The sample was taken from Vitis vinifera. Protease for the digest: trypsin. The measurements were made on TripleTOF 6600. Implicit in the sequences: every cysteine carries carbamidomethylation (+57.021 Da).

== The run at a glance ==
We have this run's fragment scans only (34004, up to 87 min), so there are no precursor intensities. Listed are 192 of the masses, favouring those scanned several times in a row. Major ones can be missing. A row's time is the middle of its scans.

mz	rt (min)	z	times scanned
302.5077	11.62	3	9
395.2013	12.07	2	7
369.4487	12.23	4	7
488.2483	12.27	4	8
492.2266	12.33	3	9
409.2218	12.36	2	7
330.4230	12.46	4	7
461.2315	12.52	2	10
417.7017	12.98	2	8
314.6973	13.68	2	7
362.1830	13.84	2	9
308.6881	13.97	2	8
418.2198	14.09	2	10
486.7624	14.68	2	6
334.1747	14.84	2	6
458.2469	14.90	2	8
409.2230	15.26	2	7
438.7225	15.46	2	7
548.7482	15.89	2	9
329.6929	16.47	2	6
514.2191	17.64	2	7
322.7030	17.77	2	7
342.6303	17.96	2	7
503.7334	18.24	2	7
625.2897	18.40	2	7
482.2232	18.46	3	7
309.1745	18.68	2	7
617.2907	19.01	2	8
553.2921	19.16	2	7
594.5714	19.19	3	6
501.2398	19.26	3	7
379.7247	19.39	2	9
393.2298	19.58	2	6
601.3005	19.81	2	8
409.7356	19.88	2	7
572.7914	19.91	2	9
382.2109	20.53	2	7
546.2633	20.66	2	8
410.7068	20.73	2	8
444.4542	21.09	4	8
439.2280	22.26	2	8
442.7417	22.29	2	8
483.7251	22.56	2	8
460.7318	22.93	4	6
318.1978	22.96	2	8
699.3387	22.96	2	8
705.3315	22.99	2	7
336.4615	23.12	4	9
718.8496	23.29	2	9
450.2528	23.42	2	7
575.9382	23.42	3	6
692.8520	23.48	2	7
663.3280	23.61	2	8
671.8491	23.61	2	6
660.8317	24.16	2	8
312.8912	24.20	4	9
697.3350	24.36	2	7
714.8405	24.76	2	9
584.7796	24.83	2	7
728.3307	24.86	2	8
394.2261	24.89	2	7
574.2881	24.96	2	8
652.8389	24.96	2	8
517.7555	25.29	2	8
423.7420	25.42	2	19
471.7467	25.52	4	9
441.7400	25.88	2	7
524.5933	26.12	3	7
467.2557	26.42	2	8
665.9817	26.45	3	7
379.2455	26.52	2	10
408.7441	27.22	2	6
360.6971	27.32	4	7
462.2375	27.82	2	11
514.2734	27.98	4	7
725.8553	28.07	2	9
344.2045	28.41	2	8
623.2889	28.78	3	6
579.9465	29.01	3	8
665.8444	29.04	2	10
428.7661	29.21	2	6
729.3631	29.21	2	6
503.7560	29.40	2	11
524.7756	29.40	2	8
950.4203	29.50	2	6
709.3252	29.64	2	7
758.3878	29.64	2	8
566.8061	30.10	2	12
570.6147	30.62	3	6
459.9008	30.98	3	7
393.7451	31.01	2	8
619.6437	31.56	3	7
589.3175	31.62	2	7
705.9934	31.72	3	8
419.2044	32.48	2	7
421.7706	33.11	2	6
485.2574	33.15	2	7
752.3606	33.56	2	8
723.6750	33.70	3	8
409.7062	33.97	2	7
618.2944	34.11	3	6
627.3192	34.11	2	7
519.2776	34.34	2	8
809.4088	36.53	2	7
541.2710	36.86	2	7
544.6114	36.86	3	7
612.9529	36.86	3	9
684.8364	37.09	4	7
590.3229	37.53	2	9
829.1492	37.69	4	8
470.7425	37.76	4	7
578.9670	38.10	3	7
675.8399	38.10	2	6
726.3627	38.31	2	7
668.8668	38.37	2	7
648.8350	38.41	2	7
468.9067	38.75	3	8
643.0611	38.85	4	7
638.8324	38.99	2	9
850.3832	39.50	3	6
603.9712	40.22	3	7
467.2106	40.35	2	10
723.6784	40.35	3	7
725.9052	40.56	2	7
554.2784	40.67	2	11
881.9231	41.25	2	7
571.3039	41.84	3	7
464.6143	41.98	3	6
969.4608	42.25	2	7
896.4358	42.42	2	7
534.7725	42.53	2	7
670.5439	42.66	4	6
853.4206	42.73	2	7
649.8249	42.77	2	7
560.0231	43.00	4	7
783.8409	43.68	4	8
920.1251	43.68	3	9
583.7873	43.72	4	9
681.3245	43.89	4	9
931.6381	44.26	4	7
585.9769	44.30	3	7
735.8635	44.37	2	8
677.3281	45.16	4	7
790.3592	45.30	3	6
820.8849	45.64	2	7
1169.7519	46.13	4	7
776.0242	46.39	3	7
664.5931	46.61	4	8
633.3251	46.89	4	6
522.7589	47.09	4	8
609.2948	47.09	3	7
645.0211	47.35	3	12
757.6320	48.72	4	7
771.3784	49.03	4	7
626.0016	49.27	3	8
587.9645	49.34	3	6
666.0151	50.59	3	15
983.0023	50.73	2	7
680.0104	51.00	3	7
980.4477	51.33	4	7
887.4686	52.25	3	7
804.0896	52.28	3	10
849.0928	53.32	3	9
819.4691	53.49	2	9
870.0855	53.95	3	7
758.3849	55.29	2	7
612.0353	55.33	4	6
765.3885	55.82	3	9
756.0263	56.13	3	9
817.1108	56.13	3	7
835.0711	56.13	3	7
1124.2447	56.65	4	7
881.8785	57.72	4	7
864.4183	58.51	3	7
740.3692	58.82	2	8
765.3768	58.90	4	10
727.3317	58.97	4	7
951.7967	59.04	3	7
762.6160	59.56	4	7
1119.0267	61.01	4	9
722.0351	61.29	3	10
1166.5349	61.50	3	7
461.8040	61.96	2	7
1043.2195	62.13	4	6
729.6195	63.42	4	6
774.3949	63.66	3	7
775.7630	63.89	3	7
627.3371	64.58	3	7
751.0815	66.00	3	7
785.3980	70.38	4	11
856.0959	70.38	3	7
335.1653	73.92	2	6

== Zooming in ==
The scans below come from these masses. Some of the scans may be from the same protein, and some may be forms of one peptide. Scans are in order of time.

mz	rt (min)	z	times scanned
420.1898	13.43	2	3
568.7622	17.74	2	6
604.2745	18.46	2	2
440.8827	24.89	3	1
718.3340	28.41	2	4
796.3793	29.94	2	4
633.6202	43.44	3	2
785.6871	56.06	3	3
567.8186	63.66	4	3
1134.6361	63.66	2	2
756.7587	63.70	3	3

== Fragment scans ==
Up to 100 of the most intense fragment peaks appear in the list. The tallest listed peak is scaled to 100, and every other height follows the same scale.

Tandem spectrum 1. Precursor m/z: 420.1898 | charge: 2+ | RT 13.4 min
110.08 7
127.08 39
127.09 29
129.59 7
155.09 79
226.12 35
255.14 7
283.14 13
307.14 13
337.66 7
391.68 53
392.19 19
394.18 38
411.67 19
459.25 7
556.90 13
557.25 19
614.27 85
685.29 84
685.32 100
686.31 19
Call: GPAGYSCK
Estimated probability: 99%
Protein: Germin-like protein (VitviT2T_016286, A0ABY9CT89)
Ions assigned:
mz,ion
127.09,a2
226.12,b3
283.14,b4
307.14,y2
391.68,y7++
392.19,y7++ isotope
394.18,y3
411.67,precursor-NH3++
557.25,y4
614.27,y5
685.29,y6

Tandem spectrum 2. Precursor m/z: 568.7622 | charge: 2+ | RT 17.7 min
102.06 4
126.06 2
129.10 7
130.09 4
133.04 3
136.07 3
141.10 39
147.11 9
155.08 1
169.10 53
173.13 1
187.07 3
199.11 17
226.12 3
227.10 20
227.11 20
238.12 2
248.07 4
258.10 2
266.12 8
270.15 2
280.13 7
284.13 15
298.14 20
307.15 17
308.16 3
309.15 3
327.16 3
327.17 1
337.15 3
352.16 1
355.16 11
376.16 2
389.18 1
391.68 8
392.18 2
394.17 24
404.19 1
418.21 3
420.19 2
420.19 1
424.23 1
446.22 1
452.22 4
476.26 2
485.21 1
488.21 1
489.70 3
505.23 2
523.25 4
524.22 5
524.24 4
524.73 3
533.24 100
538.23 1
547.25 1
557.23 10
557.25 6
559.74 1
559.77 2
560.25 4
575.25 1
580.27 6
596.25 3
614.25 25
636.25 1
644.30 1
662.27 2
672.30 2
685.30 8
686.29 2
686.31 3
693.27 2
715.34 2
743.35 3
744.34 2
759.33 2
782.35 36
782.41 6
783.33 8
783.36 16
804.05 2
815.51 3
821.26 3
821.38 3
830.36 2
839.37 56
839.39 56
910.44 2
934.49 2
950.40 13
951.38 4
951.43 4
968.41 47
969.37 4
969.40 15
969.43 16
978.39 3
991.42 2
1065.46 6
Against scan 1, the neutral mass is about 297.14 Da heavier. The peaks in common include that scan's y2, y3, y5, y6 and y7++. Moved by the same mass: that scan's b3 to 523.25 (b6 here), b4 to 580.27 (b7 here).
Call: APEGPAGYSCK
Estimated probability: 90%
Protein: Germin-like protein (VitviT2T_016286, A0ABY9CT89)
Ions assigned:
mz,ion
129.10,y1-H2O
130.09,y1-NH3
133.04,immonium C(cam)
136.07,immonium Y
141.10,a2
147.11,y1
155.08,internal-GP
169.10,b2
187.07,internal-EG
199.11,internal-PE-CO
226.12,internal-GPA
227.11,internal-PE
248.07,internal-SC
266.12,internal-PEG-H2O
270.15,a3
280.13,b3-H2O
284.13,internal-PEG
298.14,b3
307.15,y2
337.15,b4-H2O
355.16,b4
376.16,y3-H2O
389.18,internal-PAGY
391.68,y7++
394.17,y3
420.19,y8++
452.22,b5
505.23,b6-H2O
523.25,b6
524.24,y10-H2O++
524.73,y10-NH3++
533.24,y10++
557.23,y4
559.74,precursor-H2O++
560.25,precursor-NH3++
580.27,b7
596.25,y5-H2O
614.25,y5
685.30,y6
686.29,y6 isotope
715.34,a8
743.35,b8
744.34,b8 isotope
782.35,y7
783.36,y7 isotope
821.38,y8-H2O
830.36,b9
839.37,y8
950.40,y9-H2O
951.38,y9-NH3
968.41,y9
969.40,y9 isotope
1065.46,y10

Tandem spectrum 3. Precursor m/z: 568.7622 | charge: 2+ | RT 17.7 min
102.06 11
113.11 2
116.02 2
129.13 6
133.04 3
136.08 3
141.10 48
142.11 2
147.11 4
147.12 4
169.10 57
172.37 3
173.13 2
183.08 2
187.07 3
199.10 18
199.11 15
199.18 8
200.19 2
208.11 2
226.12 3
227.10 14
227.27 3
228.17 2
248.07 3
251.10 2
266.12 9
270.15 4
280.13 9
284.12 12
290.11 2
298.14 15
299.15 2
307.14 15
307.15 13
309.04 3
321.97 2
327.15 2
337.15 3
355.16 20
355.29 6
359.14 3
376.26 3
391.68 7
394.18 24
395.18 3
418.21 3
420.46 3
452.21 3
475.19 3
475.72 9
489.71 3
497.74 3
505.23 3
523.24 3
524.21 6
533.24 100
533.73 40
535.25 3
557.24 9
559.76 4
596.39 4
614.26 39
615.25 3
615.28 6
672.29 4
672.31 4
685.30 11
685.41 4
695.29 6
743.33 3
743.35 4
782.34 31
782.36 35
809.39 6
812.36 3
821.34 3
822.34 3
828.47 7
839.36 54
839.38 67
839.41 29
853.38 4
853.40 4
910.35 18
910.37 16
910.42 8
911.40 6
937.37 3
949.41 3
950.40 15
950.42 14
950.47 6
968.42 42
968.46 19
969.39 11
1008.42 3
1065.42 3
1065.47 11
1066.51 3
The same precursor as scan 2 and at about the same time. The peaks in common include scan 2's y5, y6, y7, y7++, y8, y9, y10 and y10++.
Call: APEGPAGYSCK
Estimated probability: 90%
Protein: Germin-like protein (VitviT2T_016286, A0ABY9CT89)
Ions assigned:
mz,ion
102.06,immonium E
136.08,immonium Y
141.10,a2
147.11,y1
169.10,b2
187.07,internal-EG
199.11,internal-PE-CO
227.10,internal-PE
248.07,internal-SC
251.10,internal-YS
266.12,internal-PEG-H2O
270.15,a3
280.13,b3-H2O
284.12,internal-PEG
290.11,y2-NH3
298.14,b3
307.14,y2
337.15,b4-H2O
355.16,b4
391.68,y7++
394.18,y3
395.18,y3 isotope
452.21,b5
475.72,y9-H2O++
505.23,b6-H2O
523.24,b6
524.21,y10-H2O++
533.24,y10++
533.73,y10++ isotope
557.24,y4
559.76,precursor-H2O++
614.26,y5
685.30,y6
743.33,b8
782.34,y7
812.36,b9-H2O
821.34,y8-H2O
822.34,y8-NH3
839.38,y8
950.40,y9-H2O
968.42,y9
1065.47,y10

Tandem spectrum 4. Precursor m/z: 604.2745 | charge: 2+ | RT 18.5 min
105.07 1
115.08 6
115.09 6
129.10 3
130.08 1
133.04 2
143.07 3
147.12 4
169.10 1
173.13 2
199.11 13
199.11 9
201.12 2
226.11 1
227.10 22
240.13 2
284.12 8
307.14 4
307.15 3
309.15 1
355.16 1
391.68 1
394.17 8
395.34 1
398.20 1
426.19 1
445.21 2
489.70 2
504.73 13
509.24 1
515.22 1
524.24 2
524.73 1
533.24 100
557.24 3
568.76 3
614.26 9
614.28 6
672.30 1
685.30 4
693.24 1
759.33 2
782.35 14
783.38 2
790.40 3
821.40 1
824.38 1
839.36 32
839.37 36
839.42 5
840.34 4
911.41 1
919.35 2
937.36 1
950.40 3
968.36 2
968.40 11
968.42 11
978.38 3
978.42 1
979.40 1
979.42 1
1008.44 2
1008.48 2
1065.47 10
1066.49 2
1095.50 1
Relative to scan 2, this peptide measures about 71.02 Da heavier. Shared peaks include that scan's y5, y6, y7, y7++, y8, y9, y10 and y10++. Shifted by that mass: that scan's b4 to 426.19 (b5 here).
Call: AAPEGPAGYSCK
Estimated probability: 99%
Protein: Germin-like protein (VitviT2T_016286, A0ABY9CT89)
Ions assigned:
mz,ion
115.09,a2
129.10,y1-H2O
130.08,y1-NH3
133.04,immonium C(cam)
147.12,y1
169.10,internal-AP
199.11,internal-PE-CO
227.10,internal-PE
240.13,b3
284.12,internal-PEG
307.14,y2
355.16,internal-APEG
391.68,y7++
394.17,y3
398.20,a5
426.19,b5
524.24,y10-H2O++
524.73,y10-NH3++
533.24,y10++
557.24,y4
568.76,y11++
614.26,y5
685.30,y6
782.35,y7
839.37,y8
950.40,y9-H2O
968.42,y9
1065.47,y10

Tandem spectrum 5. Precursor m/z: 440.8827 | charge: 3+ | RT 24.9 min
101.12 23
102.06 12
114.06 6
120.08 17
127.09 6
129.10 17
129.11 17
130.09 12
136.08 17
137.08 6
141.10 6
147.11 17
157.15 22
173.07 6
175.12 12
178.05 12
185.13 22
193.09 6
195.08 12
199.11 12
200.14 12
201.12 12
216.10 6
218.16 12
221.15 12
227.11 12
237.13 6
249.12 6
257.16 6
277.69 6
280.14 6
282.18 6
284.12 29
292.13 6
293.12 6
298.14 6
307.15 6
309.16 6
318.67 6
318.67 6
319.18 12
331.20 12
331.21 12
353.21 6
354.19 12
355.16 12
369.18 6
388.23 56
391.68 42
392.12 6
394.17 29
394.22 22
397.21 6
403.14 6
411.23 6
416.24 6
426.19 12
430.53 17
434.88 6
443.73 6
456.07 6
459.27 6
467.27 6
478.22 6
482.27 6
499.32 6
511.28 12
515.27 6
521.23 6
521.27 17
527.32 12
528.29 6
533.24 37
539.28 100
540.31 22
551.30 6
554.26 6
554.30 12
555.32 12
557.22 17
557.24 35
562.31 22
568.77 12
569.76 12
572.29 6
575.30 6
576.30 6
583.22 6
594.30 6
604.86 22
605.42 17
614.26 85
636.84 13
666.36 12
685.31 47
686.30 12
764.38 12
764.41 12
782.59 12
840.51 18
Against scan 4, this peptide measures about 113.09 Da heavier. Shared peaks include scan 4's y1, y3, y4, y5, y6, y7++ and y10++. Shifted by that mass: that scan's b5 to 539.28 (b6 here).
Call: LAAPEGPAGYSCK
Estimated probability: 99%
Protein: Germin-like protein (VitviT2T_016286, A0ABY9CT89)
Ions assigned:
mz,ion
129.11,y1-H2O
130.09,y1-NH3
136.08,immonium Y
147.11,y1
185.13,b2
284.12,internal-PEG
292.13,internal-AGY
298.14,internal-APE
307.15,y2
353.21,b4
355.16,internal-APEG
369.18,internal-AAPE
391.68,y7++
394.17,y3
434.88,precursor-H2O+++
482.27,b5
521.27,b6-H2O
533.24,y10++
539.28,b6
557.24,y4
568.77,y11++
614.26,y5
685.31,y6
764.41,b9

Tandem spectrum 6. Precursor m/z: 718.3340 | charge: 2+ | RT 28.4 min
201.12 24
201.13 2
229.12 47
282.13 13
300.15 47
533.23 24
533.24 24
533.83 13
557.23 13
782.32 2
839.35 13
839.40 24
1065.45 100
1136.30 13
Against scan 5, the neutral mass is about 115.03 Da heavier. Shared peaks include scan 5's y4 and y10++. Moved by the same mass: scan 5's b2 to 300.15 (b3 here).
Call: DLAAPEGPAGYSCK
Estimated probability: 90%
Protein: Germin-like protein (VitviT2T_016286, A0ABY9CT89)
Ions assigned:
mz,ion
201.12,a2
229.12,b2
300.15,b3
533.23,y10++
557.23,y4
839.35,y8
1065.45,y10

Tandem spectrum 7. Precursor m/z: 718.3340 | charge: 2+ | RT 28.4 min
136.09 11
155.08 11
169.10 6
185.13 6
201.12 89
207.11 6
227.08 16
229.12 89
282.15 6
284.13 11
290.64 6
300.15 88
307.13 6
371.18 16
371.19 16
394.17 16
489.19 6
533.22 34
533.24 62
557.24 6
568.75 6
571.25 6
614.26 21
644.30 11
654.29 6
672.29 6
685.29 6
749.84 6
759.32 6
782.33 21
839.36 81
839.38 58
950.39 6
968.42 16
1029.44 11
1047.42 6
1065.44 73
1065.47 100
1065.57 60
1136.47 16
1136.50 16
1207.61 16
Same precursor as scan 6 and at about the same time. Shared peaks include that scan's b2, b3, y4, y10 and y10++.
Call: DLAAPEGPAGYSCK
Estimated probability: 99%
Protein: Germin-like protein (VitviT2T_016286, A0ABY9CT89)
Ions assigned:
mz,ion
155.08,internal-GP
169.10,internal-AP
185.13,internal-LA
201.12,a2
229.12,b2
282.15,b3-H2O
284.13,internal-PEG
300.15,b3
307.13,y2
371.19,b4
394.17,y3
533.24,y10++
557.24,y4
568.75,y11++
614.26,y5
685.29,y6
782.33,y7
839.38,y8
950.39,y9-H2O
968.42,y9
1065.47,y10
1136.50,y11

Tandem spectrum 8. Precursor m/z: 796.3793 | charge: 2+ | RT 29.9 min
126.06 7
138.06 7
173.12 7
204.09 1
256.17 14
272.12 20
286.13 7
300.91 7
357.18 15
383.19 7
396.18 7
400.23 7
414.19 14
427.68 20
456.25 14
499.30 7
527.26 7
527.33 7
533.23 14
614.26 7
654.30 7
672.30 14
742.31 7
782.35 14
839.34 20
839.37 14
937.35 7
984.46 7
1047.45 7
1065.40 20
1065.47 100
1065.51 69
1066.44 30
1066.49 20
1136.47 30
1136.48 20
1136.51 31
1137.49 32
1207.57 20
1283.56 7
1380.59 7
Compared with scan 6, the neutral mass is about 156.09 Da heavier. Recurring here: that scan's y10 and y10++. Moved by the same mass: scan 6's b3 to 456.25 (b5 here).
Call: VGDLAAPEGPAGYSCK
Estimated probability: 90%
Protein: Germin-like protein (VitviT2T_016286, A0ABY9CT89)
Ions assigned:
mz,ion
256.17,internal-LAA
272.12,b3
357.18,internal-GDLA
456.25,b5
533.23,y10++
614.26,y5
782.35,y7
839.37,y8
1047.45,y10-H2O
1065.47,y10
1136.51,y11
1207.57,y12

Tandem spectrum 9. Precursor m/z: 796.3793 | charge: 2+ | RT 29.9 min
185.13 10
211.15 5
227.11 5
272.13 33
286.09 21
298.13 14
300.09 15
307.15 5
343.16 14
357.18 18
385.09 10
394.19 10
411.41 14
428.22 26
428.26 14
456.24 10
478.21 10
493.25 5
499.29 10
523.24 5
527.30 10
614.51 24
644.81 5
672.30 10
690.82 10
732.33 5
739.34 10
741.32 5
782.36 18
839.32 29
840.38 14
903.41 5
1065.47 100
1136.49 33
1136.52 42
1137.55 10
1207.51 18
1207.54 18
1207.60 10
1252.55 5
Same precursor as scan 8 and at about the same time. Shared peaks include that scan's b3, b5, y7, y10, y11 and y12.
Call: VGDLAAPEGPAGYSCK
Estimated probability: 90%
Protein: Germin-like protein (VitviT2T_016286, A0ABY9CT89)
Ions assigned:
mz,ion
272.13,b3
307.15,y2
357.18,internal-GDLA
394.19,y3
428.26,a5
456.24,b5
499.29,a6
527.30,b6
782.36,y7
1065.47,y10
1136.49,y11
1207.54,y12

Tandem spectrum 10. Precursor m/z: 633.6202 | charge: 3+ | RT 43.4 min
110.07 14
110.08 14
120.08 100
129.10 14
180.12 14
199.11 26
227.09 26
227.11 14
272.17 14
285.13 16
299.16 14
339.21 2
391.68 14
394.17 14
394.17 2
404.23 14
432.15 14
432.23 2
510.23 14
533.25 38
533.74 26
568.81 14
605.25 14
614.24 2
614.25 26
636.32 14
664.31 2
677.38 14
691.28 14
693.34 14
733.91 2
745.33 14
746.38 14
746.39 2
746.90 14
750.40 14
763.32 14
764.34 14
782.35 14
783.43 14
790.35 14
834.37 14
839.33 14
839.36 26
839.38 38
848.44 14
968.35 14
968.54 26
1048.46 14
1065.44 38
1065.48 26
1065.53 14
Against scan 8, this peptide measures about 307.09 Da heavier. Shared peaks include that scan's y5, y7, y8 and y10.
Call: FCVGDLAAPEGPAGYSCK
Estimated probability: 80%
Protein: Germin-like protein (VitviT2T_016286, A0ABY9CT89), if the peptide is right
Ions assigned:
mz,ion
120.08,immonium F
129.10,y1-H2O
391.68,y7++
394.17,y3
432.15,internal-CVGD
533.25,y10++
614.25,y5
745.33,b7-H2O
763.32,b7
764.34,y7-H2O
782.35,y7
834.37,b8
839.38,y8
1048.46,y10-NH3
1065.48,y10

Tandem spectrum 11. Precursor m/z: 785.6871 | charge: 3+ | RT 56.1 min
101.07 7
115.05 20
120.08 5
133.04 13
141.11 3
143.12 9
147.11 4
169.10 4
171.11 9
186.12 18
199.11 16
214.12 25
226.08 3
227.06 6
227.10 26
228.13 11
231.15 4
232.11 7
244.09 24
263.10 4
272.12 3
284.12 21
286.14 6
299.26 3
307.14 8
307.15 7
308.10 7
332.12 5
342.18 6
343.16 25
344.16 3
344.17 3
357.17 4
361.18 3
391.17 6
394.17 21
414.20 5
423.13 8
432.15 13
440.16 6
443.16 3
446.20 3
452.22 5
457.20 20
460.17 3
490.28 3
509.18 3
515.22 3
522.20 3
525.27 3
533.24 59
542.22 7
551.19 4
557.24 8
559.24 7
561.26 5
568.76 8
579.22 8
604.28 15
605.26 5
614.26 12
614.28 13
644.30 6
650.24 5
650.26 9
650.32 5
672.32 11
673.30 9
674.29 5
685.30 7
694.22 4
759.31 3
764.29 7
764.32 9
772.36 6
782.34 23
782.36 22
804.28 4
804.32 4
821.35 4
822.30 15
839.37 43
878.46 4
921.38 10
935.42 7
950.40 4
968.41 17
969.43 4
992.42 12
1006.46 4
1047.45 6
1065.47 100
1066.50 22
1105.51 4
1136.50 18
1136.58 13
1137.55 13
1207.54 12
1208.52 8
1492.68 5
Against scan 1, this peptide measures about 1515.67 Da heavier. Recurring here: that scan's y2, y3, y4, y5 and y6.
Call: AVQDFCVADLTAPQGPAGYSCK
Estimated probability: 90%
Protein: a variant or close relative of Germin-like protein (VitviT2T_016286, A0ABY9CT89)
Ions assigned:
mz,ion
101.07,immonium Q
120.08,immonium F
133.04,immonium C(cam)
143.12,a2
147.11,y1
171.11,b2
286.14,internal-VAD
307.14,y2
343.16,y6++
391.17,internal-QDF
394.17,y3
414.20,b4
423.13,internal-DFC
522.20,internal-DFCV
551.19,internal-QDFC
557.24,y4
559.24,y11-H2O++
561.26,b5
614.26,y5
685.30,y6
764.32,y7-H2O
782.34,y7
821.35,y8-H2O
839.37,y8
950.40,y9-NH3
1006.46,b9
1047.45,y10-NH3

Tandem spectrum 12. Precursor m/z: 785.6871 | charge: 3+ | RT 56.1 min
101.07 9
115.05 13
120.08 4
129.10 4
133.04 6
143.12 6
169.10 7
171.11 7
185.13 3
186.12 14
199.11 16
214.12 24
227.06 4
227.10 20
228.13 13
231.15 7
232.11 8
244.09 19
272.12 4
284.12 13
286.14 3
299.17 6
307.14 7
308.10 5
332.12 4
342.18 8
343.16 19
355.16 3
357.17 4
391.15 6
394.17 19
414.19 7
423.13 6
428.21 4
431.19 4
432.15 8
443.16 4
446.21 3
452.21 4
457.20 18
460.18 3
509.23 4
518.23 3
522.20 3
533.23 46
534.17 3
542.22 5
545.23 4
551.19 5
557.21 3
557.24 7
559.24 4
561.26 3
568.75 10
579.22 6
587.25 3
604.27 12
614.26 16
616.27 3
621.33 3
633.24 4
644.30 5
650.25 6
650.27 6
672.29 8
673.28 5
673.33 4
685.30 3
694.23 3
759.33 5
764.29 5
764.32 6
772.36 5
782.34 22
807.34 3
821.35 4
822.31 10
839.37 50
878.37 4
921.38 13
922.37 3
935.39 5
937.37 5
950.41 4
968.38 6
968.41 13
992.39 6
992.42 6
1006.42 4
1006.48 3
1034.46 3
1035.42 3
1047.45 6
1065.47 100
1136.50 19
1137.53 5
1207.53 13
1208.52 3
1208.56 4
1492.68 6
The same precursor as scan 11 and at about the same time. Shared peaks include that scan's y2, y3, y4, y5, y6, y6++, y7 and y8.
Call: AVQDFCVADLTAPQGPAGYSCK
Estimated probability: 90%
Protein: a variant or close relative of Germin-like protein (VitviT2T_016286, A0ABY9CT89)
Ions assigned:
mz,ion
101.07,immonium Q
120.08,immonium F
129.10,y1-H2O
133.04,immonium C(cam)
143.12,a2
171.11,b2
286.14,internal-VAD
299.17,b3
307.14,y2
343.16,y6++
391.15,internal-QDF
394.17,y3
414.19,b4
423.13,internal-DFC
522.20,internal-DFCV
551.19,internal-QDFC
557.24,y4
561.26,b5
614.26,y5
685.30,y6
764.32,y7-H2O
782.34,y7
821.35,y8-H2O
839.37,y8
950.41,y9-NH3
1006.42,b9
1047.45,y10-NH3

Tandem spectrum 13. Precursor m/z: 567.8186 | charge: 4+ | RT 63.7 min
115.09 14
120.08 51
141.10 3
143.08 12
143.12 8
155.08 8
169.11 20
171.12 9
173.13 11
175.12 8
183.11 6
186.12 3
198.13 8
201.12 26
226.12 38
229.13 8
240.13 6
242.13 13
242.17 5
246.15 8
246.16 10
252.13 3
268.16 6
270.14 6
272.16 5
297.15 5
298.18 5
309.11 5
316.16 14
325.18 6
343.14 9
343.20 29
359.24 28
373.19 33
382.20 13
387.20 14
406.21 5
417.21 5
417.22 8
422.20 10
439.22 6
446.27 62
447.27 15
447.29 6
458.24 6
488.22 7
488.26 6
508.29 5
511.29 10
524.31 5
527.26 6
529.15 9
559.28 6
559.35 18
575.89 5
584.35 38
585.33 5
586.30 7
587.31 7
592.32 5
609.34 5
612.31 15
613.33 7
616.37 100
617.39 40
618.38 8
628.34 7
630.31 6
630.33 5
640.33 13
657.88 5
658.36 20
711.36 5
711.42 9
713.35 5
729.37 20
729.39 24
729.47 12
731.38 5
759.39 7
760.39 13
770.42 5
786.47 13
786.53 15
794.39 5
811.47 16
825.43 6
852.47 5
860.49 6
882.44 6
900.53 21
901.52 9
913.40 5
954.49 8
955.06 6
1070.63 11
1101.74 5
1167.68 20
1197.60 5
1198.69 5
Call: AAVTPAFAPQFPGLNGLGLSIAR
Estimated probability: 50%
Not ruled out: AAVTPAFAPQFPGLNGLGLSLAR (50%)
Protein: Germin-like protein (VitviT2T_016286, A0ABY9CT89)
Ions assigned (best match):
mz,ion
115.09,a2
120.08,immonium F
143.08,b2
155.08,internal-PG
173.13,internal-VT-CO
175.12,y1
183.11,internal-VT-H2O
198.13,internal-PQ-CO
201.12,internal-VT
226.12,internal-PQ
229.13,y2-NH3
246.16,y2
252.13,internal-TPA-H2O
268.16,internal-PGL
270.14,internal-TPA
272.16,internal-AVT
298.18,internal-VTP
316.16,internal-PAF
325.18,b4-H2O
343.20,b4
359.24,y3
373.19,internal-PQF
387.20,internal-PAFA
417.21,internal-TPAF
446.27,y4
447.27,y4 isotope
511.29,b6
527.26,internal-PQFPG
559.35,y5
584.35,y12++
612.31,internal-PAFAPQ
616.37,y6
640.33,b7-H2O
657.88,y13++
658.36,b7
729.39,b8
729.47,y7
770.42,y15++
786.47,y8
900.53,y9
901.52,y9 isotope
954.49,b10
1070.63,y11
1167.68,y12

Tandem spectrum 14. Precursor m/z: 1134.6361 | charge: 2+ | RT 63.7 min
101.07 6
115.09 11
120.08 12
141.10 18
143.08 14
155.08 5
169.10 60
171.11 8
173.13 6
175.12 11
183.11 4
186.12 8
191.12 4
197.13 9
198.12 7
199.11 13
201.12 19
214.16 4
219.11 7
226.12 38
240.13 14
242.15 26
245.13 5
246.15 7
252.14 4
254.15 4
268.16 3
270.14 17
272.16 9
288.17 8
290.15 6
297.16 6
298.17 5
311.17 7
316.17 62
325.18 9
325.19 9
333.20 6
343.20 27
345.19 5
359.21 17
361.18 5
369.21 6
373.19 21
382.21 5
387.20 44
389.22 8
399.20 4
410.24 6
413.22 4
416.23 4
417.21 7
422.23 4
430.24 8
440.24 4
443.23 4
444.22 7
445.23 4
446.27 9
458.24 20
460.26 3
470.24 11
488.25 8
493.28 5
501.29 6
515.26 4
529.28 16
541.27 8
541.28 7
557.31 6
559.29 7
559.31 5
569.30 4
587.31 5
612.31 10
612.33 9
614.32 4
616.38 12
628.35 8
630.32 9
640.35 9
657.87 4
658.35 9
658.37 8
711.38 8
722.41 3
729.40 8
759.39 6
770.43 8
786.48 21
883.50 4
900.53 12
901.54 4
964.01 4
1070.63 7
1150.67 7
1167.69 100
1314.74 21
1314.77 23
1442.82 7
Call: AAVTPAFAPQFPGLNGLGLSIAR
Estimated probability: 50%
Not ruled out: AAVTPAFAPQFPGLNGLGLSLAR (50%)
Protein: Germin-like protein (VitviT2T_016286, A0ABY9CT89)
Ions assigned (best match):
mz,ion
101.07,immonium Q
115.09,a2
120.08,immonium F
143.08,b2
175.12,y1
214.16,a3
242.15,b3
246.15,y2
252.14,internal-TPA-H2O
254.15,internal-AVT-H2O
268.16,internal-PGL
270.14,internal-TPA
272.16,internal-AVT
290.15,internal-AFA
297.16,internal-APQ
298.17,internal-VTP
316.17,internal-PAF
325.19,b4-H2O
343.20,b4
369.21,internal-AVTP
373.19,internal-PQF
382.21,internal-PGLN
387.20,internal-PAFA
417.21,internal-TPAF
422.23,b5-H2O
444.22,internal-FAPQ
445.23,internal-FAPQ isotope
446.27,y4
470.24,internal-PQFP
493.28,b6-H2O
612.31,internal-PAFAPQ
616.38,y6
640.35,b7-H2O
657.87,y13++
658.35,b7
711.38,b8-H2O
729.40,b8
770.43,y15++
786.48,y8
883.50,y9-NH3
900.53,y9
901.54,y9 isotope
1070.63,y11
1150.67,y12-NH3
1167.69,y12
1314.74,y13
1442.82,y14

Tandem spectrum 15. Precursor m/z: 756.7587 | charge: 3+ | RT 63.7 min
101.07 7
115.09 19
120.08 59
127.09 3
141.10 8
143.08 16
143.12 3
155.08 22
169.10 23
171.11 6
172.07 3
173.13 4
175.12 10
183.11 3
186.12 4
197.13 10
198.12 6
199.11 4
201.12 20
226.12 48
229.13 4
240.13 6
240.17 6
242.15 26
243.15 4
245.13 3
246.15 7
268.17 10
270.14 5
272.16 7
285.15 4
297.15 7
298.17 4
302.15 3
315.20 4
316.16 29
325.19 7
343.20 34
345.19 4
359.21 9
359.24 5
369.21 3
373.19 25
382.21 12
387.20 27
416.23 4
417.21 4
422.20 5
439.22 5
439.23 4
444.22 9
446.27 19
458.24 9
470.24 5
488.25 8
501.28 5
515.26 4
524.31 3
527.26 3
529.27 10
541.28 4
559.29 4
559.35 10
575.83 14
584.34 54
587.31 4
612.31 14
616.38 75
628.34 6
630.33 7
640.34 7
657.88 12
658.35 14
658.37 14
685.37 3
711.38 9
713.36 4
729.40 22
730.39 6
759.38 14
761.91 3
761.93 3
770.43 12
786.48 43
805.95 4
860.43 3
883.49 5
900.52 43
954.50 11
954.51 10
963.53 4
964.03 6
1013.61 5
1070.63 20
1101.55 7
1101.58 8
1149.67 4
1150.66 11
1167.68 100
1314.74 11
Call: AAVTPAFAPQFPGLNGLGLSIAR
Estimated probability: 50%
Not ruled out: AAVTPAFAPQFPGLNGLGLSLAR (50%)
Protein: Germin-like protein (VitviT2T_016286, A0ABY9CT89)
Ions assigned (best match):
mz,ion
101.07,immonium Q
115.09,a2
120.08,immonium F
127.09,internal-PG-CO
141.10,internal-PA-CO
143.08,b2
143.12,internal-AV-CO
155.08,internal-PG
169.10,internal-PA
171.11,internal-AV
172.07,internal-NG
173.13,internal-VT-CO
175.12,y1
183.11,internal-VT-H2O
198.12,internal-PQ-CO
199.11,internal-TP
201.12,internal-VT
226.12,internal-PQ
229.13,y2-NH3
242.15,b3
245.13,internal-FP
246.15,y2
268.17,internal-PGL
270.14,internal-TPA
272.16,internal-AVT
285.15,internal-GLN
297.15,internal-APQ
298.17,internal-VTP
302.15,internal-FPG
315.20,a4
316.16,internal-PAF
325.19,b4-H2O
343.20,b4
359.24,y3
369.21,internal-AVTP
373.19,internal-PQF
382.21,internal-PGLN
387.20,internal-PAFA
417.21,internal-TPAF
439.22,internal-PGLNG
444.22,internal-FAPQ
446.27,y4
470.24,internal-PQFP
527.26,internal-PQFPG
559.35,y5
575.83,y12-NH3++
584.34,y12++
612.31,internal-PAFAPQ
616.38,y6
640.34,b7-H2O
657.88,y13++
658.35,b7
658.37,y13++ isotope
711.38,b8-H2O
761.93,y15-NH3++
770.43,y15++
786.48,y8
805.95,y16++
883.49,y9-NH3
900.52,y9
954.50,b10
954.51,y19-H2O++
963.53,y19++
964.03,y19++ isotope
1013.61,y10
1070.63,y11
1101.58,b11
1149.67,y12-H2O
1150.66,y12-NH3
1167.68,y12
1314.74,y13

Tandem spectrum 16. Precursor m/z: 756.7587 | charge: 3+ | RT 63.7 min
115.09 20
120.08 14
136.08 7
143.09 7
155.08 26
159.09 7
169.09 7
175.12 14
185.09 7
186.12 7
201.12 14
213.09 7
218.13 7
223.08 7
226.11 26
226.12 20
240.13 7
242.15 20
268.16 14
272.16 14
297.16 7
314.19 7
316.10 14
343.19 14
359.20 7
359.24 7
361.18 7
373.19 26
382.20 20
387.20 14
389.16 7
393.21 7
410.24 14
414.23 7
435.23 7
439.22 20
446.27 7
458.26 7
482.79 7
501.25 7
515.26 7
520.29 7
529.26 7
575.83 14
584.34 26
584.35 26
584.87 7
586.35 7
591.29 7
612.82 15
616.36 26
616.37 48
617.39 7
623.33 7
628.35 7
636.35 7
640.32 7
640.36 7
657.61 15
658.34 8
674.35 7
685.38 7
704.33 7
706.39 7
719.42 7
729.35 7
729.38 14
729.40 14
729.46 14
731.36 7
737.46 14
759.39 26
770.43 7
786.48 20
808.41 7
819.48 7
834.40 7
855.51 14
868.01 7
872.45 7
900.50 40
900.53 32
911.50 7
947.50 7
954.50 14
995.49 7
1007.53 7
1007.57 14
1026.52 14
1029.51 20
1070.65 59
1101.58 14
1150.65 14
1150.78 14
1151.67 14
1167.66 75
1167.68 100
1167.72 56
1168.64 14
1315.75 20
Call: AAVTPAFAPQFPGLNGLGLSIAR
Estimated probability: 50%
Not ruled out: AAVTPAFAPQFPGLNGLGLSLAR (50%)
Protein: Germin-like protein (VitviT2T_016286, A0ABY9CT89)
Ions assigned (best match):
mz,ion
115.09,a2
120.08,immonium F
175.12,y1
242.15,b3
272.16,internal-AVT
297.16,internal-APQ
343.19,b4
359.24,y3
373.19,internal-PQF
382.20,internal-PGLN
387.20,internal-PAFA
439.22,internal-PGLNG
446.27,y4
575.83,y12-NH3++
584.35,y12++
616.37,y6
640.36,b7-H2O
658.34,b7
729.40,b8
729.46,y7
770.43,y15++
786.48,y8
808.41,b9-H2O
900.53,y9
954.50,b10
1070.65,y11
1101.58,b11
1150.65,y12-NH3
1151.67,y12-NH3 isotope
1167.68,y12

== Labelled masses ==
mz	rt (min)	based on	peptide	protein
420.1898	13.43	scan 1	GPAGYSCK	Germin-like protein (A0ABY9CT89)
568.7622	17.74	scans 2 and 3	APEGPAGYSCK	Germin-like protein (A0ABY9CT89)
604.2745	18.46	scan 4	AAPEGPAGYSCK	Germin-like protein (A0ABY9CT89)
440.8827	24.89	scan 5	LAAPEGPAGYSCK	Germin-like protein (A0ABY9CT89)
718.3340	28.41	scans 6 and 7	DLAAPEGPAGYSCK	Germin-like protein (A0ABY9CT89)
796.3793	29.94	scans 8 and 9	VGDLAAPEGPAGYSCK	Germin-like protein (A0ABY9CT89)
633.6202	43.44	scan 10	FCVGDLAAPEGPAGYSCK (uncertain)	Germin-like protein (A0ABY9CT89), if the peptide is right
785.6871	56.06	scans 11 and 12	AVQDFCVADLTAPQGPAGYSCK	a variant or close relative of Germin-like protein (A0ABY9CT89)
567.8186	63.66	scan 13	AAVTPAFAPQFPGLNGLGLSIAR (I or L uncertain)	Germin-like protein (A0ABY9CT89)
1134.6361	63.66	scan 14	AAVTPAFAPQFPGLNGLGLSIAR (I or L uncertain)	Germin-like protein (A0ABY9CT89)
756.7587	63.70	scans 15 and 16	AAVTPAFAPQFPGLNGLGLSIAR (I or L uncertain)	Germin-like protein (A0ABY9CT89)

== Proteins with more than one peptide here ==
- Scans 1, 2, 3, 4, 5, 6, 7, 8, 9, 11, 12, 13, 14, 15 and 16: 8 peptides of Germin-like protein (VitviT2T_016286, A0ABY9CT89) or of its close relatives. Scan 10 may belong here too.